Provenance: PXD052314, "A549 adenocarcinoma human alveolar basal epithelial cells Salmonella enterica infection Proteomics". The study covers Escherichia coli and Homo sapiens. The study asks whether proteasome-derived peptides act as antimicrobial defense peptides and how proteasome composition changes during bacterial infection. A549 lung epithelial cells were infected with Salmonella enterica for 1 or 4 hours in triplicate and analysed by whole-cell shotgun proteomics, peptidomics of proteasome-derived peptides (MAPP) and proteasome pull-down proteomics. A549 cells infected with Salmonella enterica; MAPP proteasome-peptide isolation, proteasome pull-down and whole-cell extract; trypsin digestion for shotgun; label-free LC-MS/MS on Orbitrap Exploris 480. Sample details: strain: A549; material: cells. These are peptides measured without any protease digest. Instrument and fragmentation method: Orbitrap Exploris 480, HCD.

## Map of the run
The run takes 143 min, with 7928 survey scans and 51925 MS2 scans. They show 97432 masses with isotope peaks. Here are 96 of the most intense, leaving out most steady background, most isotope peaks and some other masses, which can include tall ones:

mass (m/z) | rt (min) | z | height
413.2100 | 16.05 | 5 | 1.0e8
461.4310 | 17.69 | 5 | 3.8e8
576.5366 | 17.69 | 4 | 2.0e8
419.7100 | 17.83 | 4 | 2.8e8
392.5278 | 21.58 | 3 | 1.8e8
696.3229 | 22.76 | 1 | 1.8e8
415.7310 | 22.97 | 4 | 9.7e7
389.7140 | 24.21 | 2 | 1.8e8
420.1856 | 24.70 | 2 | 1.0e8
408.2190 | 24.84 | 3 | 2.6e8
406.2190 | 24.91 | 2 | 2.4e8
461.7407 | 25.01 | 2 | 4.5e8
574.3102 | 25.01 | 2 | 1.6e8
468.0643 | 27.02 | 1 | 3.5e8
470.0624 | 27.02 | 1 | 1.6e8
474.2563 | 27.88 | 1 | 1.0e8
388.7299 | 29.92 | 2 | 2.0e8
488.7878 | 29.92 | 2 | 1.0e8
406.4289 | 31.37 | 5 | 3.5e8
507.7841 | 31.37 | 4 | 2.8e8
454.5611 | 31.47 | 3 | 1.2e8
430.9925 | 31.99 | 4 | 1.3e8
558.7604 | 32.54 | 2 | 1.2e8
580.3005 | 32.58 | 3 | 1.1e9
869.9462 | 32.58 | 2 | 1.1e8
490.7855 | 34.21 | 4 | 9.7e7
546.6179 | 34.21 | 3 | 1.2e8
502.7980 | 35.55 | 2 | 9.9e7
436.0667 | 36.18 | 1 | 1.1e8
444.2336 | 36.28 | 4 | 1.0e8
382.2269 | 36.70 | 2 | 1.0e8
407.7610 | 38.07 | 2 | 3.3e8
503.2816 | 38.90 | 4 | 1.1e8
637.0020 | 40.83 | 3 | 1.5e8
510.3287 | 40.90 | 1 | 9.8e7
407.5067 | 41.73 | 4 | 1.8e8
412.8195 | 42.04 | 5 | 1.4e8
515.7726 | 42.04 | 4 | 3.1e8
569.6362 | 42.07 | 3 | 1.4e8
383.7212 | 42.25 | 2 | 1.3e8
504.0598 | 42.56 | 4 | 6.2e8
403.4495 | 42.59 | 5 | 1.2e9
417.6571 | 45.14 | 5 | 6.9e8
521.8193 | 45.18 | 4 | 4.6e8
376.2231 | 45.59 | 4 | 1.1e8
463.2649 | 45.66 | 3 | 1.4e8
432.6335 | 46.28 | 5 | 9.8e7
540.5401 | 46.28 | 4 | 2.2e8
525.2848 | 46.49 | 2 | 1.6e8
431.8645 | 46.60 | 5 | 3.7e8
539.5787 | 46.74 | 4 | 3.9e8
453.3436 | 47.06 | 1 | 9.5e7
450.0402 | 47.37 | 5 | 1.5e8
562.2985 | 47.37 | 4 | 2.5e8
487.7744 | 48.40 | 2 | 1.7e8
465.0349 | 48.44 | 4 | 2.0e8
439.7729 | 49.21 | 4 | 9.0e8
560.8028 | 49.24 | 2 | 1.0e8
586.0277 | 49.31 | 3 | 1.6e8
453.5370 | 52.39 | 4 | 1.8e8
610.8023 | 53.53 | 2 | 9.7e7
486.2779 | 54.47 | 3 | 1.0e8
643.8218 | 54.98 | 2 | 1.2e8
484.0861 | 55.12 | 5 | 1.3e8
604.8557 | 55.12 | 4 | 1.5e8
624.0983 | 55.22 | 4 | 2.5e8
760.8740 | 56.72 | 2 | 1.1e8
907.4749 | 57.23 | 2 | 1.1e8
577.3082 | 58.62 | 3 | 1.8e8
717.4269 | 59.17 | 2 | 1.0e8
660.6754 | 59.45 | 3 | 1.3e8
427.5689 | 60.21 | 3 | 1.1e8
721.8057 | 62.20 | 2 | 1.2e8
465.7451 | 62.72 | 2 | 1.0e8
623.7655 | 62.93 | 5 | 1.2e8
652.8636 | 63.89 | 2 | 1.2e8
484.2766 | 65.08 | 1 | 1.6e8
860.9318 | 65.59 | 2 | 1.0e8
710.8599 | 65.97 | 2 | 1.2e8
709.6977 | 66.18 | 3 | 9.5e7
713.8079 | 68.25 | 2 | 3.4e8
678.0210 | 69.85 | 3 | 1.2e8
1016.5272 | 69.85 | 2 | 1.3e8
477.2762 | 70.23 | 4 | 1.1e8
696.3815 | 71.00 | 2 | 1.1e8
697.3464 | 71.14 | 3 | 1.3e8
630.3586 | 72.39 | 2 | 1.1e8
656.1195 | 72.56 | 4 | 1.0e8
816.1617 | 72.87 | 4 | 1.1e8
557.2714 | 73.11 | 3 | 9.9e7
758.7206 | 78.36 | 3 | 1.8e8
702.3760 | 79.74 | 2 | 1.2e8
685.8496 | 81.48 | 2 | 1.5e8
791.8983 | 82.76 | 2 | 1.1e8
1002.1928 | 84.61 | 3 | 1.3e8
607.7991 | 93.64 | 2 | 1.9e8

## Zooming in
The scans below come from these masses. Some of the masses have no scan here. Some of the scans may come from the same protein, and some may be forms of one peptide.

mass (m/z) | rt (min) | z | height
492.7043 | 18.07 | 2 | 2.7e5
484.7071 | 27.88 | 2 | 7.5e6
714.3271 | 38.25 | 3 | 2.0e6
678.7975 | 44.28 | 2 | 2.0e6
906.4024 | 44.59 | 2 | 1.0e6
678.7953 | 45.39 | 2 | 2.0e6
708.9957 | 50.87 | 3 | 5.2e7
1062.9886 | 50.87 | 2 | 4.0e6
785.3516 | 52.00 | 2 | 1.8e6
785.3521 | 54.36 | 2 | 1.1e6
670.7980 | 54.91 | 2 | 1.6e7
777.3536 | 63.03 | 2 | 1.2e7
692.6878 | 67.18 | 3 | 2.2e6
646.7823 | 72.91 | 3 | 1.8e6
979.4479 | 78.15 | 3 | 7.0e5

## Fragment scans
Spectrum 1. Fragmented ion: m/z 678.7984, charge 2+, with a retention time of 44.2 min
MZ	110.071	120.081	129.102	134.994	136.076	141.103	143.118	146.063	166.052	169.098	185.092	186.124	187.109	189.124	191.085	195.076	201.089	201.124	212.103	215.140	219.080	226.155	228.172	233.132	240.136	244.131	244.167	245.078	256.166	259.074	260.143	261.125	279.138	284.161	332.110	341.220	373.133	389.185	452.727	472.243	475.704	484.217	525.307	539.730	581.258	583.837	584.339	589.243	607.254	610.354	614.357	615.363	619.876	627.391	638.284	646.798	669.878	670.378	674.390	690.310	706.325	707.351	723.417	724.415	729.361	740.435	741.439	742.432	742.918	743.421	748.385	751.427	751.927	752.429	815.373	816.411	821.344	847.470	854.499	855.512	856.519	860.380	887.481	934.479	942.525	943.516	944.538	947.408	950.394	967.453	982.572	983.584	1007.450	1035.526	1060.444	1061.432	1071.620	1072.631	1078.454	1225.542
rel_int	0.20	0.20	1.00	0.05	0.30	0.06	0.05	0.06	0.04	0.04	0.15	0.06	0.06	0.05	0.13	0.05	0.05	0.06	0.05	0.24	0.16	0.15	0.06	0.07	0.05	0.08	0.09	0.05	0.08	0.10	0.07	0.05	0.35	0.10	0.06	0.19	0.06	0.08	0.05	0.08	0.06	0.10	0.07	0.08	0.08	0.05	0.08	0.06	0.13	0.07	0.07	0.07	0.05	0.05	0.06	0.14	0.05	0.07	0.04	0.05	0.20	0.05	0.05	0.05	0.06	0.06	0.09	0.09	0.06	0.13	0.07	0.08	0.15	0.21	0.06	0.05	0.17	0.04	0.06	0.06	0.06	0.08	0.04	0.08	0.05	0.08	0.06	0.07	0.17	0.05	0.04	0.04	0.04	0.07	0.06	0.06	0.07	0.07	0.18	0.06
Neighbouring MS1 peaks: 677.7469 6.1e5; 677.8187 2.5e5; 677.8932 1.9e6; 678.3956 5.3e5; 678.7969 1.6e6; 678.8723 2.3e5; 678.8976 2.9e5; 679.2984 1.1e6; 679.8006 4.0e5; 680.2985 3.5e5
Match: MSMKEVDEQM[Oxidation]L [0.99]
Peak labels: 191.085 -> a2 | 215.140 -> y2-CH4SO | 219.080 -> b2 | 261.125 -> y2-H2O | 279.138 -> y2 | 332.110 -> b3-H2O | 373.133 -> internal-DEQ | 389.185 -> y3-H2O | 472.243 -> y4-CH4SO | 475.704 -> b8^2 | 539.730 -> b9^2 | 589.243 -> b5-H2O | 607.254 -> b5 | 646.798 -> precursor-CH4SO^2 | 706.325 -> b6 | 815.373 -> y7-CH4SO | 821.344 -> b7 | 950.394 -> b8 | 1060.444 -> b9-H2O | 1061.432 -> b9-NH3 | 1078.454 -> b9 | 1225.542 -> y10

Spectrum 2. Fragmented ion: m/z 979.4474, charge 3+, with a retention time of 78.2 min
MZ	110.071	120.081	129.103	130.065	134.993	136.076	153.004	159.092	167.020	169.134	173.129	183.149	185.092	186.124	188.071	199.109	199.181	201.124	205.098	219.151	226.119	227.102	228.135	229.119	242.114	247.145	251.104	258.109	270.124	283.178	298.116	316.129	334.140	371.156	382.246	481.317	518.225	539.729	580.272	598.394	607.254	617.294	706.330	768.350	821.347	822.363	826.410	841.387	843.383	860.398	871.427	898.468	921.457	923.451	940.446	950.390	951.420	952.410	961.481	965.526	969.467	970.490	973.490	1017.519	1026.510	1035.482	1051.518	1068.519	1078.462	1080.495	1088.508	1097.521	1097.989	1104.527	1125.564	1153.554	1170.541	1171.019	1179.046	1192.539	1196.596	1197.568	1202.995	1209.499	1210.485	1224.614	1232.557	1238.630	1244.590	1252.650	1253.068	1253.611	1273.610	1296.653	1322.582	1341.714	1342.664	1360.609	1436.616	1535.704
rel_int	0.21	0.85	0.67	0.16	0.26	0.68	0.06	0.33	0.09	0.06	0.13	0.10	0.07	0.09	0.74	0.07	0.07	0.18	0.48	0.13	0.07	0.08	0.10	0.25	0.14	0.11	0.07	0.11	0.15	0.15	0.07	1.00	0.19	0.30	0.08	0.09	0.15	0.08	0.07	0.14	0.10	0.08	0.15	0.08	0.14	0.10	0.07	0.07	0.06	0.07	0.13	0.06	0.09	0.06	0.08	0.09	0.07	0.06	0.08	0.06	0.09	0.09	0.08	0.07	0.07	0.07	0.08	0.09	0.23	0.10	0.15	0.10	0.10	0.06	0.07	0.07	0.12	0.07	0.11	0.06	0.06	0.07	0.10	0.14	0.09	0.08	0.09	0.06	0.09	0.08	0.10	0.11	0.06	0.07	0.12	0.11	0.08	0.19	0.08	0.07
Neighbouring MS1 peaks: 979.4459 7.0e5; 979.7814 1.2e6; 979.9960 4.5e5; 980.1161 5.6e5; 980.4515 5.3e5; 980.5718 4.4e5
Relative to scan 1, the neutral mass is about 1579.74 Da heavier. Recurring here: scan 1's b5, b6, b7, b8, b9 and b9^2.
Match: MSMKEVDEQMLNVQNKNSSYFVEW [0.99]
Peak labels: 120.081 -> immonium F | 136.076 -> immonium Y | 159.092 -> immonium W | 205.098 -> y1 | 316.129 -> y2-H2O | 334.140 -> y2 | 539.729 -> b9^2 | 580.272 -> y4 | 607.254 -> b5 | 706.330 -> b6 | 768.350 -> b13^2 | 821.347 -> b7 | 950.390 -> b8 | 1078.462 -> b9 | 1088.508 -> b19-H2O^2 | 1097.521 -> b19^2 | 1170.541 -> b20-NH3^2 | 1179.046 -> b20^2 | 1209.499 -> b10 | 1273.610 -> y10 | 1322.582 -> b11 | 1436.616 -> b12 | 1535.704 -> b13

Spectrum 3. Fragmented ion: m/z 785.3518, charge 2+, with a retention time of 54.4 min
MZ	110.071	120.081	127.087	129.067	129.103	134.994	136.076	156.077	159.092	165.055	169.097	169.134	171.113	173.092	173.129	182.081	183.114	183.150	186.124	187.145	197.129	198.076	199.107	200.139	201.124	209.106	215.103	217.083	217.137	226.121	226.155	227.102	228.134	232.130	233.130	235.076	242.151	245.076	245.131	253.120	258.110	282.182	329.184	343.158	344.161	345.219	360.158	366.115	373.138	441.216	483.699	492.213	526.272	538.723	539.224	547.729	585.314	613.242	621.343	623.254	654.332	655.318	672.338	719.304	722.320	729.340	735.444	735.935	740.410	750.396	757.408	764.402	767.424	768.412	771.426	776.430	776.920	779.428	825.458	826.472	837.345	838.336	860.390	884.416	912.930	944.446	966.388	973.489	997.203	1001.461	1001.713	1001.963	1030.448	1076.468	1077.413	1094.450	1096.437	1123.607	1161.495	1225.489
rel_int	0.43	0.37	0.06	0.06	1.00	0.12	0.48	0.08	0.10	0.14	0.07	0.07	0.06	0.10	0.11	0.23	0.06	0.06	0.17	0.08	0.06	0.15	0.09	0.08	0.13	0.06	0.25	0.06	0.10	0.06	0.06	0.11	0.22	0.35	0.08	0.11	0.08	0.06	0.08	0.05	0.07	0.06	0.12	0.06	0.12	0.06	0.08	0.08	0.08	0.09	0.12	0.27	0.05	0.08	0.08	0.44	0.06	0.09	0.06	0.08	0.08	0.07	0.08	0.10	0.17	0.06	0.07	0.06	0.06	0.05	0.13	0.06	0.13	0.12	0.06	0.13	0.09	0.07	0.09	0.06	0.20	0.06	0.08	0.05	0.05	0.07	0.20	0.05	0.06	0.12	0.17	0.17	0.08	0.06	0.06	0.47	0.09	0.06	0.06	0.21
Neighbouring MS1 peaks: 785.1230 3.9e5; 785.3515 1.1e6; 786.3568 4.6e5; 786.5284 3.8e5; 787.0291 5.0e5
Match: M[Oxidation]SMKEVDEQMLNV [0.65] / MSM[Oxidation]KEVDEQMLNV [0.35]
Peak labels, assuming the first: 215.103 -> y2-NH3 | 232.130 -> y2 | 235.076 -> b2 | 345.219 -> y3 | 366.115 -> b3 | 373.138 -> internal-DEQ | 483.699 -> b8^2 | 538.723 -> b9-H2O^2 | 539.224 -> b9-H2O^2 iso1 | 547.729 -> b9^2 | 613.242 -> b10^2 | 623.254 -> b5 | 722.320 -> b6 | 837.345 -> b7 | 966.388 -> b8 | 1030.448 -> b9-CH4SO | 1077.413 -> b9-NH3 | 1094.450 -> b9 | 1161.495 -> b10-CH4SO | 1225.489 -> b10

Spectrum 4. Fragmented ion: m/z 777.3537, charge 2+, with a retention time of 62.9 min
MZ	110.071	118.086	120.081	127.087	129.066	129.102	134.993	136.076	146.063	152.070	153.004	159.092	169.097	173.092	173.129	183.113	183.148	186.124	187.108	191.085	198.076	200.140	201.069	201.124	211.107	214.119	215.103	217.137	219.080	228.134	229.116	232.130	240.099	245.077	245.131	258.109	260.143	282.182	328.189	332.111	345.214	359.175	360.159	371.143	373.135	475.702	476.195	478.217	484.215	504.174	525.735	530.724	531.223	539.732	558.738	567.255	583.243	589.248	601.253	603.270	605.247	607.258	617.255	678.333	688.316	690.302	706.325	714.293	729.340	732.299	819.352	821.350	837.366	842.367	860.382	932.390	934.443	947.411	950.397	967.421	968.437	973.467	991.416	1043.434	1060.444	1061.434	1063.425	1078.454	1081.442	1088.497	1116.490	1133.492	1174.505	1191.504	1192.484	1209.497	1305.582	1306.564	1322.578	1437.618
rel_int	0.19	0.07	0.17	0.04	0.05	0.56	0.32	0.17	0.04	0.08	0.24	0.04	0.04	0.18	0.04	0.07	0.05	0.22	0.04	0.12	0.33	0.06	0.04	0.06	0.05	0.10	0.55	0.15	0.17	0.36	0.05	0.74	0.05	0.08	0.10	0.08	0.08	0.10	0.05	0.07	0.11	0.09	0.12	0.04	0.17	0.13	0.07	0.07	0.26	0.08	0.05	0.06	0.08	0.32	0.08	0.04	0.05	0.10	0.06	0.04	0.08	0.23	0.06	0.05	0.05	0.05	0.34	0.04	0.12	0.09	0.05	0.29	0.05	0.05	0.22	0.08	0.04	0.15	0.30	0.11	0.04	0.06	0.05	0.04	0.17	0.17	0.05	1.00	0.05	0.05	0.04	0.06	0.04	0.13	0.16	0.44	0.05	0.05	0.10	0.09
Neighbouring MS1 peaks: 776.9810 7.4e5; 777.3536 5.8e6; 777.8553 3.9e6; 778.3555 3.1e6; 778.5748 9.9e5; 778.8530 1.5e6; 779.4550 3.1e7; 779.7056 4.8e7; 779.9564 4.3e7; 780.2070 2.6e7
Relative to scan 2, the neutral mass is about 1382.63 Da lighter. Recurring here: scan 2's b5, b6, b7, b8, b9, b9^2, b10 and b11.
Match: MSMKEVDEQMLNV [0.99]
Peak labels: 118.086 -> y1 | 191.085 -> a2 | 200.140 -> internal-LN-CO | 201.069 -> b2-H2O | 201.124 -> internal-EV-CO | 211.107 -> internal-EV-H2O | 214.119 -> y2-H2O | 215.103 -> y2-NH3 | 217.137 -> internal-ML-CO | 219.080 -> b2 | 228.134 -> internal-LN | 229.116 -> internal-EV | 232.130 -> y2 | 240.099 -> internal-EQ-H2O | 245.077 -> internal-DE | 245.131 -> internal-ML | 258.109 -> internal-EQ | 260.143 -> internal-MK | 328.189 -> y3-NH3 | 332.111 -> b3-H2O | 345.214 -> y3 | 359.175 -> internal-MLN | 373.135 -> internal-DEQ | 475.702 -> b8^2 | 478.217 -> b4 | 504.174 -> internal-DEQM | 530.724 -> b9-H2O^2 | 531.223 -> b9-NH3^2 | 539.732 -> b9^2 | 589.248 -> b5-H2O | 605.247 -> b10^2 | 607.258 -> b5 | 678.333 -> a6 | 688.316 -> b6-H2O | 706.325 -> b6 | 821.350 -> b7 | 932.390 -> b8-H2O | 950.397 -> b8 | 1060.444 -> b9-H2O | 1061.434 -> b9-NH3 | 1078.454 -> b9 | 1209.497 -> b10 | 1322.578 -> b11

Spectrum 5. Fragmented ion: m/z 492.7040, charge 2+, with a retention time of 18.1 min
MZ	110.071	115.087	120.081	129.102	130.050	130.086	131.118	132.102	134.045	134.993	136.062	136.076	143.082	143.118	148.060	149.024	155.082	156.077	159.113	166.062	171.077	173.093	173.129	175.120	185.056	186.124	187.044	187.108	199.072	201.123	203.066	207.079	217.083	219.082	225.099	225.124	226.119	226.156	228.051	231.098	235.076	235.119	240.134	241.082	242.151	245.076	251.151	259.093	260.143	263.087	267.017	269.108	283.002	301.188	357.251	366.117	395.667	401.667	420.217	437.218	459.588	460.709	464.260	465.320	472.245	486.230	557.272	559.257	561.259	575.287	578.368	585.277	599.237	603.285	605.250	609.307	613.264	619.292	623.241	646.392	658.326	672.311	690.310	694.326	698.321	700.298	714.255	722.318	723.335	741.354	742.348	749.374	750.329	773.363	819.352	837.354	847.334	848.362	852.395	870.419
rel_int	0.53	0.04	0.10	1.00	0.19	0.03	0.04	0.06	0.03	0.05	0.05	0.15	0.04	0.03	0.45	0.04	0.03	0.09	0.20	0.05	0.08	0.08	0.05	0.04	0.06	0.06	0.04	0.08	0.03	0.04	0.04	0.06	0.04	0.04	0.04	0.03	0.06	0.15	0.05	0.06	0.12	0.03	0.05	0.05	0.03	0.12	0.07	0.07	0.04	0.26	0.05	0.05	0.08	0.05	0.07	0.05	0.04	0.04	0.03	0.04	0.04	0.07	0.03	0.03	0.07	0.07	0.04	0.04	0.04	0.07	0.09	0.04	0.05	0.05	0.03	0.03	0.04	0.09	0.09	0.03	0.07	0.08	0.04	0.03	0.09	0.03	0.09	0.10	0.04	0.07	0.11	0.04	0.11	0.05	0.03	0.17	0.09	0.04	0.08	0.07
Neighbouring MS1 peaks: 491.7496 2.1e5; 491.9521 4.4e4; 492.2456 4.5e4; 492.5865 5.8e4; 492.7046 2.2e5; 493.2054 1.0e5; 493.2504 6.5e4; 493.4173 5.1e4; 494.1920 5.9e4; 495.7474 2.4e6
Match: M[Oxidation]SMKEVDE [0.99]
Peak labels: 130.050 -> y1-H2O | 148.060 -> y1 | 171.077 -> b2-CH4SO | 207.079 -> a2 | 235.076 -> b2 | 245.076 -> y2-H2O | 263.087 -> y2 | 366.117 -> b3 | 559.257 -> b5-CH4SO | 605.250 -> b5-H2O | 619.292 -> y5 | 623.241 -> b5 | 658.326 -> b6-CH4SO | 694.326 -> a6 | 722.318 -> b6 | 750.329 -> y6 | 819.352 -> b7-H2O | 837.354 -> b7

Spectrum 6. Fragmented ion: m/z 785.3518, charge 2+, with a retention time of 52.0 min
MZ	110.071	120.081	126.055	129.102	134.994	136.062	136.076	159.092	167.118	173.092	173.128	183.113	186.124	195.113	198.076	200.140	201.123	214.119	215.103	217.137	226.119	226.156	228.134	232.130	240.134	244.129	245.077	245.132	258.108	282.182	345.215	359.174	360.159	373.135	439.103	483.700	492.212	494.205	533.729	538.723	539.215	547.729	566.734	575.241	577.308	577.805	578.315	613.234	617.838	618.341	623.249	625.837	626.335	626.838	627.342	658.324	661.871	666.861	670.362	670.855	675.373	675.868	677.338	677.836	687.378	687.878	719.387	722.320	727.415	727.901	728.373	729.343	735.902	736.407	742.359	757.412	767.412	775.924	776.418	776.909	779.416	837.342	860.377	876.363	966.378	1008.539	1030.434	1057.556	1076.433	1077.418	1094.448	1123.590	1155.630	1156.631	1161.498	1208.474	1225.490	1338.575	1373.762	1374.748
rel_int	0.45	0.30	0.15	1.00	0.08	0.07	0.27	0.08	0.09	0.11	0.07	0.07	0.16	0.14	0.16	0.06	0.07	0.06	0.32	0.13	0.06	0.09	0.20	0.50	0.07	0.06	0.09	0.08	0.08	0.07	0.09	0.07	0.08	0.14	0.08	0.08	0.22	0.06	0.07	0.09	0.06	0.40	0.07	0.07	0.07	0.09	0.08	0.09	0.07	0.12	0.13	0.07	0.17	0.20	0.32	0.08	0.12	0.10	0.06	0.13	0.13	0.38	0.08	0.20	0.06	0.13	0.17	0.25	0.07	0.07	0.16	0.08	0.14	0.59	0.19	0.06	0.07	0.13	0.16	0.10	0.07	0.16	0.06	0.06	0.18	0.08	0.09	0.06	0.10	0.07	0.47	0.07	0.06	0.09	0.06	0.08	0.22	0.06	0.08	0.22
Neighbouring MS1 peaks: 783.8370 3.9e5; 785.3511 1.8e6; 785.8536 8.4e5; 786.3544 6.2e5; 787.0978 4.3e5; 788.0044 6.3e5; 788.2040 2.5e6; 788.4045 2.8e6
Relative to scan 4, this peptide measures about 16.00 Da heavier. Shared peaks include that scan's y2 and y3. Shifted by that mass: that scan's b4 to 494.205, b5 to 623.249, b6 to 722.320, b7 to 837.342, b8 to 966.378.
Match: MSM[Oxidation]KEVDEQMLNV [0.75] / M[Oxidation]SMKEVDEQMLNV [0.25]
Peak labels, assuming the first: 214.119 -> y2-H2O | 215.103 -> y2-NH3 | 232.130 -> y2 | 345.215 -> y3 | 359.174 -> internal-MLN | 373.135 -> internal-DEQ | 483.700 -> b8^2 | 492.212 -> internal-SM[Oxidation]KE | 494.205 -> b4 | 538.723 -> b9-H2O^2 | 539.215 -> b9-NH3^2 | 547.729 -> b9^2 | 623.249 -> b5 | 658.324 -> b6-CH4SO | 722.320 -> b6 | 837.342 -> b7 | 966.378 -> b8 | 1076.433 -> b9-H2O | 1077.418 -> b9-NH3 | 1094.448 -> b9 | 1161.498 -> b10-CH4SO | 1208.474 -> b10-NH3 | 1225.490 -> b10 | 1338.575 -> b11

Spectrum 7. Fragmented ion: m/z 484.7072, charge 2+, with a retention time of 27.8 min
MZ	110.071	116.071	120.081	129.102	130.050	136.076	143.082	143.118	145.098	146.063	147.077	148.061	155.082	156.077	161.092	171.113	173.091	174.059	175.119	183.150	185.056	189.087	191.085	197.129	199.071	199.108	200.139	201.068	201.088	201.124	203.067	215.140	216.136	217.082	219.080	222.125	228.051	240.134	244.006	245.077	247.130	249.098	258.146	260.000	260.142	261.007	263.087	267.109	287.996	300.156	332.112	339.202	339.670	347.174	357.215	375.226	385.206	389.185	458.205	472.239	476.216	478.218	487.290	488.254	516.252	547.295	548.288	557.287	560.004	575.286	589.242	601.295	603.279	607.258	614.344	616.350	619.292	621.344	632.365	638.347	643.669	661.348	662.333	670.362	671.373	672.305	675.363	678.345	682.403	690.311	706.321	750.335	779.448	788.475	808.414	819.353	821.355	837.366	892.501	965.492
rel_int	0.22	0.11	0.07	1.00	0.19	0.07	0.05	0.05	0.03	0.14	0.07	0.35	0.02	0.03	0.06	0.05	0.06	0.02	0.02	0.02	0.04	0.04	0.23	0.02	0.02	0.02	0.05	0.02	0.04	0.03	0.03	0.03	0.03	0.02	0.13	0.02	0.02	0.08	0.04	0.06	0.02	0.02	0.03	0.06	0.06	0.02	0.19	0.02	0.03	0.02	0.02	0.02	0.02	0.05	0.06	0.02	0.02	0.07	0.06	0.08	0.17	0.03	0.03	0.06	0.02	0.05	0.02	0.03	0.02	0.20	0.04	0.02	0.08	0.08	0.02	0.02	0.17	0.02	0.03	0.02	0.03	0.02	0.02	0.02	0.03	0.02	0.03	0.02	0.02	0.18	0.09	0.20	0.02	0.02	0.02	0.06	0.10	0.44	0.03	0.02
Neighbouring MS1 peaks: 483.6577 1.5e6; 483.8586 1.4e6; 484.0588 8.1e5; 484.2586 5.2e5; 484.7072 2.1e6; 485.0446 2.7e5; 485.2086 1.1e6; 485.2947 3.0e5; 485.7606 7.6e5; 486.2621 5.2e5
Compared with scan 5, this peptide measures about 15.99 Da lighter. Shared peaks include that scan's y1, y2, y5 and y6. Moved by the same mass: scan 5's b2 to 219.080, b5 to 607.258, b6 to 706.321, b7 to 821.355.
Match: MSMKEVDE [0.99]
Peak labels: 130.050 -> y1-H2O | 148.061 -> y1 | 191.085 -> a2 | 201.068 -> b2-H2O | 219.080 -> b2 | 245.077 -> y2-H2O | 263.087 -> y2 | 332.112 -> b3-H2O | 339.202 -> internal-KEV-H2O | 347.174 -> internal-SMK | 357.215 -> internal-KEV | 389.185 -> internal-MKE | 472.239 -> internal-KEVD | 476.216 -> internal-SMKE | 478.218 -> b4 | 488.254 -> internal-MKEV | 589.242 -> b5-H2O | 607.258 -> b5 | 619.292 -> y5 | 706.321 -> b6 | 750.335 -> y6 | 819.353 -> y7-H2O | 821.355 -> b7 | 837.366 -> y7

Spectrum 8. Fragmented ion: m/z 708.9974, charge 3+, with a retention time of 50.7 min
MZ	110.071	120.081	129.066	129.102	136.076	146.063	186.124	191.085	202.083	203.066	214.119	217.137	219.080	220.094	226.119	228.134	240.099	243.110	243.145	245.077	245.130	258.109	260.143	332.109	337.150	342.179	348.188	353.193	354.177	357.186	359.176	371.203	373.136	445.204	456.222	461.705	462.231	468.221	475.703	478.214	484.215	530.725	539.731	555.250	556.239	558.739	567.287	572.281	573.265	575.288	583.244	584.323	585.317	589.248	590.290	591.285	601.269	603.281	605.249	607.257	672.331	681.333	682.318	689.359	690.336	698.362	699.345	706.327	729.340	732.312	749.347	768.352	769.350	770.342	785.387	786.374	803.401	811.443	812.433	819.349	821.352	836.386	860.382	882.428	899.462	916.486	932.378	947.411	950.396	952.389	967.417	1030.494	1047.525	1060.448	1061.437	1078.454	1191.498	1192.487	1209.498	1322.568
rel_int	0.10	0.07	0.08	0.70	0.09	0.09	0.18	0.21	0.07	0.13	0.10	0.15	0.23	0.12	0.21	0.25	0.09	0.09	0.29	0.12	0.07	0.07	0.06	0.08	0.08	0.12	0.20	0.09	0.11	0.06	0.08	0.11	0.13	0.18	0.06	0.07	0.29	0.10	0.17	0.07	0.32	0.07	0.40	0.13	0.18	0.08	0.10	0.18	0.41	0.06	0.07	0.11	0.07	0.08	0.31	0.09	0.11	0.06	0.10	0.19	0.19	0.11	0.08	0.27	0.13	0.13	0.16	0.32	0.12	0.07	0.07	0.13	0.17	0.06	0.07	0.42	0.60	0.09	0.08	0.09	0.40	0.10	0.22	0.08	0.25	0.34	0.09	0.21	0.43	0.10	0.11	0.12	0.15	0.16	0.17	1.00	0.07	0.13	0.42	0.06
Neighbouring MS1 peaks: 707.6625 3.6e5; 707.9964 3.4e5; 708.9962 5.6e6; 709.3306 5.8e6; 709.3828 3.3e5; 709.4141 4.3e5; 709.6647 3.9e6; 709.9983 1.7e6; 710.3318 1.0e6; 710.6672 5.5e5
Against scan 4, the neutral mass is about 571.28 Da heavier. The peaks in common include that scan's b7, b8, b8^2, b9, b9^2, b10, b10^2 and b11. Moved by the same mass: scan 4's y1 to 689.359 (y6 here), y2 to 803.401 (y7 here), y3 to 916.486 (y8 here).
Match: MSMKEVDEQMLNVQNKNS [0.99]
Peak labels: 186.124 -> internal-NV-CO | 191.085 -> a2 | 202.083 -> y2-H2O | 203.066 -> y2-NH3 | 214.119 -> internal-NV | 217.137 -> internal-ML-CO | 219.080 -> b2 | 220.094 -> y2 | 228.134 -> internal-LN | 240.099 -> internal-EQ-H2O | 243.110 -> internal-QN | 243.145 -> internal-NK | 245.077 -> internal-DE | 245.130 -> internal-ML | 258.109 -> internal-EQ | 260.143 -> internal-MK | 332.109 -> b3-H2O | 342.179 -> internal-NVQ | 348.188 -> y3 | 357.186 -> internal-NKN | 359.176 -> internal-MLN | 371.203 -> internal-QNK | 373.136 -> internal-DEQ | 445.204 -> y4-NH3 | 456.222 -> internal-NVQN | 462.231 -> y4 | 475.703 -> b8^2 | 478.214 -> b4 | 530.725 -> b9-H2O^2 | 539.731 -> b9^2 | 572.281 -> y5-H2O | 573.265 -> y5-NH3 | 589.248 -> b5-H2O | 590.290 -> y5 | 605.249 -> b10^2 | 607.257 -> b5 | 672.331 -> y6-NH3 | 689.359 -> y6 | 706.327 -> b6 | 768.352 -> b13^2 | 785.387 -> y7-H2O | 786.374 -> y7-NH3 | 803.401 -> y7 | 821.352 -> b7 | 899.462 -> y8-NH3 | 916.486 -> y8 | 932.378 -> b8-H2O | 950.396 -> b8 | 1030.494 -> y9-NH3 | 1047.525 -> y9 | 1060.448 -> b9-H2O | 1061.437 -> b9-NH3 | 1078.454 -> b9 | 1209.498 -> b10 | 1322.568 -> b11

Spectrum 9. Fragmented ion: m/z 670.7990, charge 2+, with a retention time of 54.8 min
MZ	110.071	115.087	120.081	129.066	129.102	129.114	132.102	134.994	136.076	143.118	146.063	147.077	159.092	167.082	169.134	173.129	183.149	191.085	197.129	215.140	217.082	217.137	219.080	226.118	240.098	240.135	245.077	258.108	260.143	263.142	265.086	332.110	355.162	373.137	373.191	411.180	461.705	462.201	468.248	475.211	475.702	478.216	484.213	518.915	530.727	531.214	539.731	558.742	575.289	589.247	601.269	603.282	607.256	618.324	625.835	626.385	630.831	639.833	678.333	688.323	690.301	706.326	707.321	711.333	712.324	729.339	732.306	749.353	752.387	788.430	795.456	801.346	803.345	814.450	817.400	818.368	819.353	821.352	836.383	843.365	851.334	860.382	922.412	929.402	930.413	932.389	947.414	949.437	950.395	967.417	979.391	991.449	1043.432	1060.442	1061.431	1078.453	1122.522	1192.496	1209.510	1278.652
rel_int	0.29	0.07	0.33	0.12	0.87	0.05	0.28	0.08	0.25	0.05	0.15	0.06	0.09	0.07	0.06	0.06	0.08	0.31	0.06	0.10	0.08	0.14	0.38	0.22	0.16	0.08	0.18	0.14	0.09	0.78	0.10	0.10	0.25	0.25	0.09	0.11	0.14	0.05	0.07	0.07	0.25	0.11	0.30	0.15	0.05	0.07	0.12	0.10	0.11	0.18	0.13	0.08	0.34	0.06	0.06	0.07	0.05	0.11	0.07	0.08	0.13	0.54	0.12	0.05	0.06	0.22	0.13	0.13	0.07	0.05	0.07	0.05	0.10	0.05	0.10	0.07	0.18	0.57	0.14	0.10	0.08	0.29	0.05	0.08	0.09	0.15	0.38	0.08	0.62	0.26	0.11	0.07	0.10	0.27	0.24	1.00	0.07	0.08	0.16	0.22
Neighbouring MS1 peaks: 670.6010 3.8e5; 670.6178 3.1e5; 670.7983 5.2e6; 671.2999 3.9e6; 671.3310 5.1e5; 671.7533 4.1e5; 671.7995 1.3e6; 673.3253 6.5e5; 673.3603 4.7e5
Relative to scan 1, this peptide measures about 16.00 Da lighter. Shared peaks include scan 1's b2, b5, b6, b7, b8, b8^2, b9 and b9^2. Shifted by that mass: that scan's y2 to 263.142.
Match: MSMKEVDEQML [0.99]
Peak labels: 132.102 -> y1 | 191.085 -> a2 | 217.082 -> internal-DE-CO | 219.080 -> b2 | 240.098 -> internal-EQ-H2O | 245.077 -> internal-DE | 258.108 -> internal-EQ | 260.143 -> internal-MK | 263.142 -> y2 | 332.110 -> b3-H2O | 373.137 -> internal-DEQ | 373.191 -> y3-H2O | 411.180 -> b7^2 | 475.702 -> b8^2 | 478.216 -> b4 | 530.727 -> b9-H2O^2 | 531.214 -> b9-NH3^2 | 539.731 -> b9^2 | 589.247 -> b5-H2O | 607.256 -> b5 | 678.333 -> a6 | 706.326 -> b6 | 803.345 -> b7-H2O | 821.352 -> b7 | 932.389 -> b8-H2O | 950.395 -> b8 | 1060.442 -> b9-H2O | 1061.431 -> b9-NH3 | 1078.453 -> b9 | 1122.522 -> y9

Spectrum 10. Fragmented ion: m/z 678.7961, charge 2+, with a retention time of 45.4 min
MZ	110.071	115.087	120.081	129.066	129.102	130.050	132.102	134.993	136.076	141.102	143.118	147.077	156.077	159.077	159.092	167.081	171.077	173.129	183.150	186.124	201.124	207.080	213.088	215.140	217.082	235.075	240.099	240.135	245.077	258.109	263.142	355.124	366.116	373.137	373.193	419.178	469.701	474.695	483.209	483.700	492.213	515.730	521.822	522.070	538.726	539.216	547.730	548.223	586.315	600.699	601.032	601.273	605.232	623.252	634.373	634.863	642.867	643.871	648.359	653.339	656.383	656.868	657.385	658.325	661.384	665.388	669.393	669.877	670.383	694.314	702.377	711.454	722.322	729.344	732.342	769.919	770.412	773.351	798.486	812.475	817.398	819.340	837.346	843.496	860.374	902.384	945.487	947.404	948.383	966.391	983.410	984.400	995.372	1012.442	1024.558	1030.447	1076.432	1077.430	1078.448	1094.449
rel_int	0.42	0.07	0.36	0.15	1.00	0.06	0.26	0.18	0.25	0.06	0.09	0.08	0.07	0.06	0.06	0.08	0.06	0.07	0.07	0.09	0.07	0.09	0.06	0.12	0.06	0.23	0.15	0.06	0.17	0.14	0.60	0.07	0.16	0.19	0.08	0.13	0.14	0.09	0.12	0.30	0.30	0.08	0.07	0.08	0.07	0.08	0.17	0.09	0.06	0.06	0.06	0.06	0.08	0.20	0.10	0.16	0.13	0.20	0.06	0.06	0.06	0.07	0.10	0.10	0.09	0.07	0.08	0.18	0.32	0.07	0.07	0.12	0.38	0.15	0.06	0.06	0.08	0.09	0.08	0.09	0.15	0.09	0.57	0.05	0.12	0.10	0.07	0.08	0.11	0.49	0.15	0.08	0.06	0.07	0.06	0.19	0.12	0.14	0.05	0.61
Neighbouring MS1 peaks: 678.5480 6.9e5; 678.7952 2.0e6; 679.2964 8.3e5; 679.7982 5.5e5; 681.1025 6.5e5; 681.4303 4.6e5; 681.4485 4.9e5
Compared with scan 9, the neutral mass is about 15.99 Da heavier. The peaks in common include scan 9's y1 and y2. Moved by the same mass, divided by the ion's charge: scan 9's b2 to 235.075, b5 to 623.252, b6 to 722.322, b7 to 837.346, b7^2 to 419.178.
Match: M[Oxidation]SMKEVDEQML [0.95]
Peak labels: 132.102 -> y1 | 171.077 -> b2-CH4SO | 207.080 -> a2 | 235.075 -> b2 | 263.142 -> y2 | 355.124 -> internal-DEQ-H2O | 366.116 -> b3 | 373.137 -> internal-DEQ | 373.193 -> y3-H2O | 419.178 -> b7^2 | 474.695 -> b8-H2O^2 | 483.700 -> b8^2 | 538.726 -> b9-H2O^2 | 539.216 -> b9-NH3^2 | 547.730 -> b9^2 | 623.252 -> b5 | 658.325 -> b6-CH4SO | 722.322 -> b6 | 773.351 -> b7-CH4SO | 819.340 -> b7-H2O | 837.346 -> b7 | 948.383 -> b8-H2O | 966.391 -> b8 | 1030.447 -> b9-CH4SO | 1076.432 -> b9-H2O | 1077.430 -> b9-NH3 | 1094.449 -> b9

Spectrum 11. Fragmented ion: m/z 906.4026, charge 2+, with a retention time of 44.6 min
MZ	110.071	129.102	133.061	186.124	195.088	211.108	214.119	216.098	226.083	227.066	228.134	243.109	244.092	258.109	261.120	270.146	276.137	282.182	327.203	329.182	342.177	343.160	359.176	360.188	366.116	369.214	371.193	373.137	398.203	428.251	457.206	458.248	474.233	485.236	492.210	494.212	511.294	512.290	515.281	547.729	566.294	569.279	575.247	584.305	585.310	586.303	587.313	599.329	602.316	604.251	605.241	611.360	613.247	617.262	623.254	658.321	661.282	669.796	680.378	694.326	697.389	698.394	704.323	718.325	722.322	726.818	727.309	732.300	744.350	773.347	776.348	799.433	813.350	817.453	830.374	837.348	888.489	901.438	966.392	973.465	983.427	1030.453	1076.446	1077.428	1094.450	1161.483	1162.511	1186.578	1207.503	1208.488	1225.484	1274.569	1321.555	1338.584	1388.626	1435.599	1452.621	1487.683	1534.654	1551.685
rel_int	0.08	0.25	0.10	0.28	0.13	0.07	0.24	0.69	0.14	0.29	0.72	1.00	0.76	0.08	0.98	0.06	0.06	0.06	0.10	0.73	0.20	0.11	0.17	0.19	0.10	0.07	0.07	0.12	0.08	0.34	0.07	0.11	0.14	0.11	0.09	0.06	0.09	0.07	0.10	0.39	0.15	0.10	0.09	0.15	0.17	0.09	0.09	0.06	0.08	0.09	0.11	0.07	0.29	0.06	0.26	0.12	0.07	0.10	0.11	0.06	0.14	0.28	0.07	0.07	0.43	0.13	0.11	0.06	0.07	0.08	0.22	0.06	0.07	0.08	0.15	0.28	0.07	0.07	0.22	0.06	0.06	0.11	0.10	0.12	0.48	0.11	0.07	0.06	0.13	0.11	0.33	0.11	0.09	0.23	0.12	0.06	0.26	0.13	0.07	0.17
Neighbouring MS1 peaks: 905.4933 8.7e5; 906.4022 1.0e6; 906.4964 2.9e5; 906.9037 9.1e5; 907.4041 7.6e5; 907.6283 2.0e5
Compared with scan 10, the neutral mass is about 455.21 Da heavier. The peaks in common include that scan's b3, b5, b6, b7, b8, b9 and b9^2. Moved by the same mass: scan 10's y1 to 587.313 (y5 here).
Match: M[Oxidation]SMKEVDEQMLNVQN [0.60] / MSM[Oxidation]KEVDEQMLNVQN [0.40]
Peak labels, assuming the first: 133.061 -> y1 | 186.124 -> internal-NV-CO | 214.119 -> internal-NV | 228.134 -> internal-LN | 243.109 -> y2-H2O | 244.092 -> y2-NH3 | 258.109 -> internal-EQ | 261.120 -> y2 | 327.203 -> internal-LNV | 342.177 -> y3-H2O | 343.160 -> y3-NH3 | 359.176 -> internal-MLN | 360.188 -> y3 | 366.116 -> b3 | 373.137 -> internal-DEQ | 457.206 -> y4-NH3 | 474.233 -> y4 | 494.212 -> b4 | 547.729 -> b9^2 | 587.313 -> y5 | 604.251 -> b10-H2O^2 | 605.241 -> b5-H2O | 613.247 -> b10^2 | 623.254 -> b5 | 658.321 -> b6-CH4SO | 661.282 -> b11-NH3^2 | 669.796 -> b11^2 | 694.326 -> a6 | 722.322 -> b6 | 726.818 -> b12^2 | 773.347 -> b7-CH4SO | 776.348 -> b13^2 | 837.348 -> b7 | 966.392 -> b8 | 1030.453 -> b9-CH4SO | 1076.446 -> b9-H2O | 1077.428 -> b9-NH3 | 1094.450 -> b9 | 1225.484 -> b10 | 1321.555 -> b11-NH3 | 1338.584 -> b11 | 1388.626 -> b12-CH4SO | 1435.599 -> b12-NH3 | 1452.621 -> b12 | 1487.683 -> b13-CH4SO | 1534.654 -> b13-NH3 | 1551.685 -> b13

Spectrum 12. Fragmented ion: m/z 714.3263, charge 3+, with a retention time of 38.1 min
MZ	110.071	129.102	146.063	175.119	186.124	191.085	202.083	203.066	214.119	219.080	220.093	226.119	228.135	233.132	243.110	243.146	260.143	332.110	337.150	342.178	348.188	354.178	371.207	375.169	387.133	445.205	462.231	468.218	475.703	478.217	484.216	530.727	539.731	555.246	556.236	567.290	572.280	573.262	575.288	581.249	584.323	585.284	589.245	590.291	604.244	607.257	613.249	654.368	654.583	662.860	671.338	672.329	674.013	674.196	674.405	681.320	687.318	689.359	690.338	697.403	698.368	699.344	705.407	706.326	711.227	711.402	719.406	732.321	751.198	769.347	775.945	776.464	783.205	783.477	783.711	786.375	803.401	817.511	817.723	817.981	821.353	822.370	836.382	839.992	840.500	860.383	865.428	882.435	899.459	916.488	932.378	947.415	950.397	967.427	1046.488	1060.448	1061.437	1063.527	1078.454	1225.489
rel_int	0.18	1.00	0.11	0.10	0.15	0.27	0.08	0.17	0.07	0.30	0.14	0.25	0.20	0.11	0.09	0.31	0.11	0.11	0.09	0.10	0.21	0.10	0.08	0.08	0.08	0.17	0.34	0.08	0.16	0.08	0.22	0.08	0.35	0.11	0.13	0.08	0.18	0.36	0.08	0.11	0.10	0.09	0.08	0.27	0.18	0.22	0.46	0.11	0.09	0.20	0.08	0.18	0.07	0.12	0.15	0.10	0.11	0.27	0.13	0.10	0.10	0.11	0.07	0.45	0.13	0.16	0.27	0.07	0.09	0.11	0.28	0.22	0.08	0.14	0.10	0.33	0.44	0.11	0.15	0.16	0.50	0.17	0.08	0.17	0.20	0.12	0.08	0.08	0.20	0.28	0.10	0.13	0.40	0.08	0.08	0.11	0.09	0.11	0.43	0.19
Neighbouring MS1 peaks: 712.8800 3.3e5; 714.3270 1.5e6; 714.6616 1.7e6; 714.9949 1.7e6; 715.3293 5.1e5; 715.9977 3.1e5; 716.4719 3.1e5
Relative to scan 8, this peptide measures about 15.99 Da heavier. Recurring here: scan 8's b9^2, y2, y3, y4, y5, y6, y7 and y8. Shifted by that mass, divided by the ion's charge: scan 8's b10 to 1225.489, b10^2 to 613.249, y9 to 1063.527.
Match: MSMKEVDEQM[Oxidation]LNVQNKNS [0.99]
Peak labels: 186.124 -> internal-NV-CO | 191.085 -> a2 | 202.083 -> y2-H2O | 203.066 -> y2-NH3 | 214.119 -> internal-NV | 219.080 -> b2 | 220.093 -> y2 | 228.135 -> internal-LN | 243.110 -> internal-QN | 243.146 -> internal-NK | 260.143 -> internal-MK | 332.110 -> b3-H2O | 342.178 -> internal-NVQ | 348.188 -> y3 | 371.207 -> internal-QNK | 375.169 -> internal-M[Oxidation]LN | 445.205 -> y4-NH3 | 462.231 -> y4 | 475.703 -> b8^2 | 478.217 -> b4 | 530.727 -> b9-H2O^2 | 539.731 -> b9^2 | 572.280 -> y5-H2O | 573.262 -> y5-NH3 | 589.245 -> b5-H2O | 590.291 -> y5 | 604.244 -> b10-H2O^2 | 607.257 -> b5 | 613.249 -> b10^2 | 672.329 -> y6-NH3 | 689.359 -> y6 | 706.326 -> b6 | 786.375 -> y7-NH3 | 803.401 -> y7 | 821.353 -> b7 | 899.459 -> y8-NH3 | 916.488 -> y8 | 932.378 -> b8-H2O | 950.397 -> b8 | 1046.488 -> y9-NH3 | 1060.448 -> b9-H2O | 1061.437 -> b9-NH3 | 1063.527 -> y9 | 1078.454 -> b9 | 1225.489 -> b10

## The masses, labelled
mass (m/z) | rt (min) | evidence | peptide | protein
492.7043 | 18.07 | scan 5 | M[Oxidation]SMKEVDE | TUBB (or a close relative)
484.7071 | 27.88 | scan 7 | MSMKEVDE | TUBB (or a close relative)
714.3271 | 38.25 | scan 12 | MSMKEVDEQM[Oxidation]LNVQNKNS | TUBB (or a close relative)
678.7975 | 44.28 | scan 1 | MSMKEVDEQM[Oxidation]L | TUBB (or a close relative)
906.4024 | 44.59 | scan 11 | M[Oxidation]SMKEVDEQMLNVQN (site uncertain) | TUBB (or a close relative)
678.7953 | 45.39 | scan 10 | M[Oxidation]SMKEVDEQML | TUBB (or a close relative)
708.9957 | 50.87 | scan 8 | MSMKEVDEQMLNVQNKNS | TUBB (or a close relative)
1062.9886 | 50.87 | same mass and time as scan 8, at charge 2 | MSMKEVDEQMLNVQNKNS | TUBB (or a close relative)
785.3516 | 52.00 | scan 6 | MSM[Oxidation]KEVDEQMLNV (site uncertain) | TUBB (or a close relative)
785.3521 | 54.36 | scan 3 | M[Oxidation]SMKEVDEQMLNV (site uncertain) | TUBB (or a close relative)
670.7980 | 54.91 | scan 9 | MSMKEVDEQML | TUBB (or a close relative)
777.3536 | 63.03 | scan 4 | MSMKEVDEQMLNV | TUBB (or a close relative)
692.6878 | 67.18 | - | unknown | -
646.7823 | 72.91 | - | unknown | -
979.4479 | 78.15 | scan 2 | MSMKEVDEQMLNVQNKNSSYFVEW | TUBB (or a close relative)

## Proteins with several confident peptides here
- Scans 1, 2, 3, 4, 5, 6, 7, 8, 9, 10, 11 and 12: 6 peptides of Tubulin beta chain (TUBB, P07437). These scans cover residues 321-344 of its 444 residues. Each could also come from a close relative.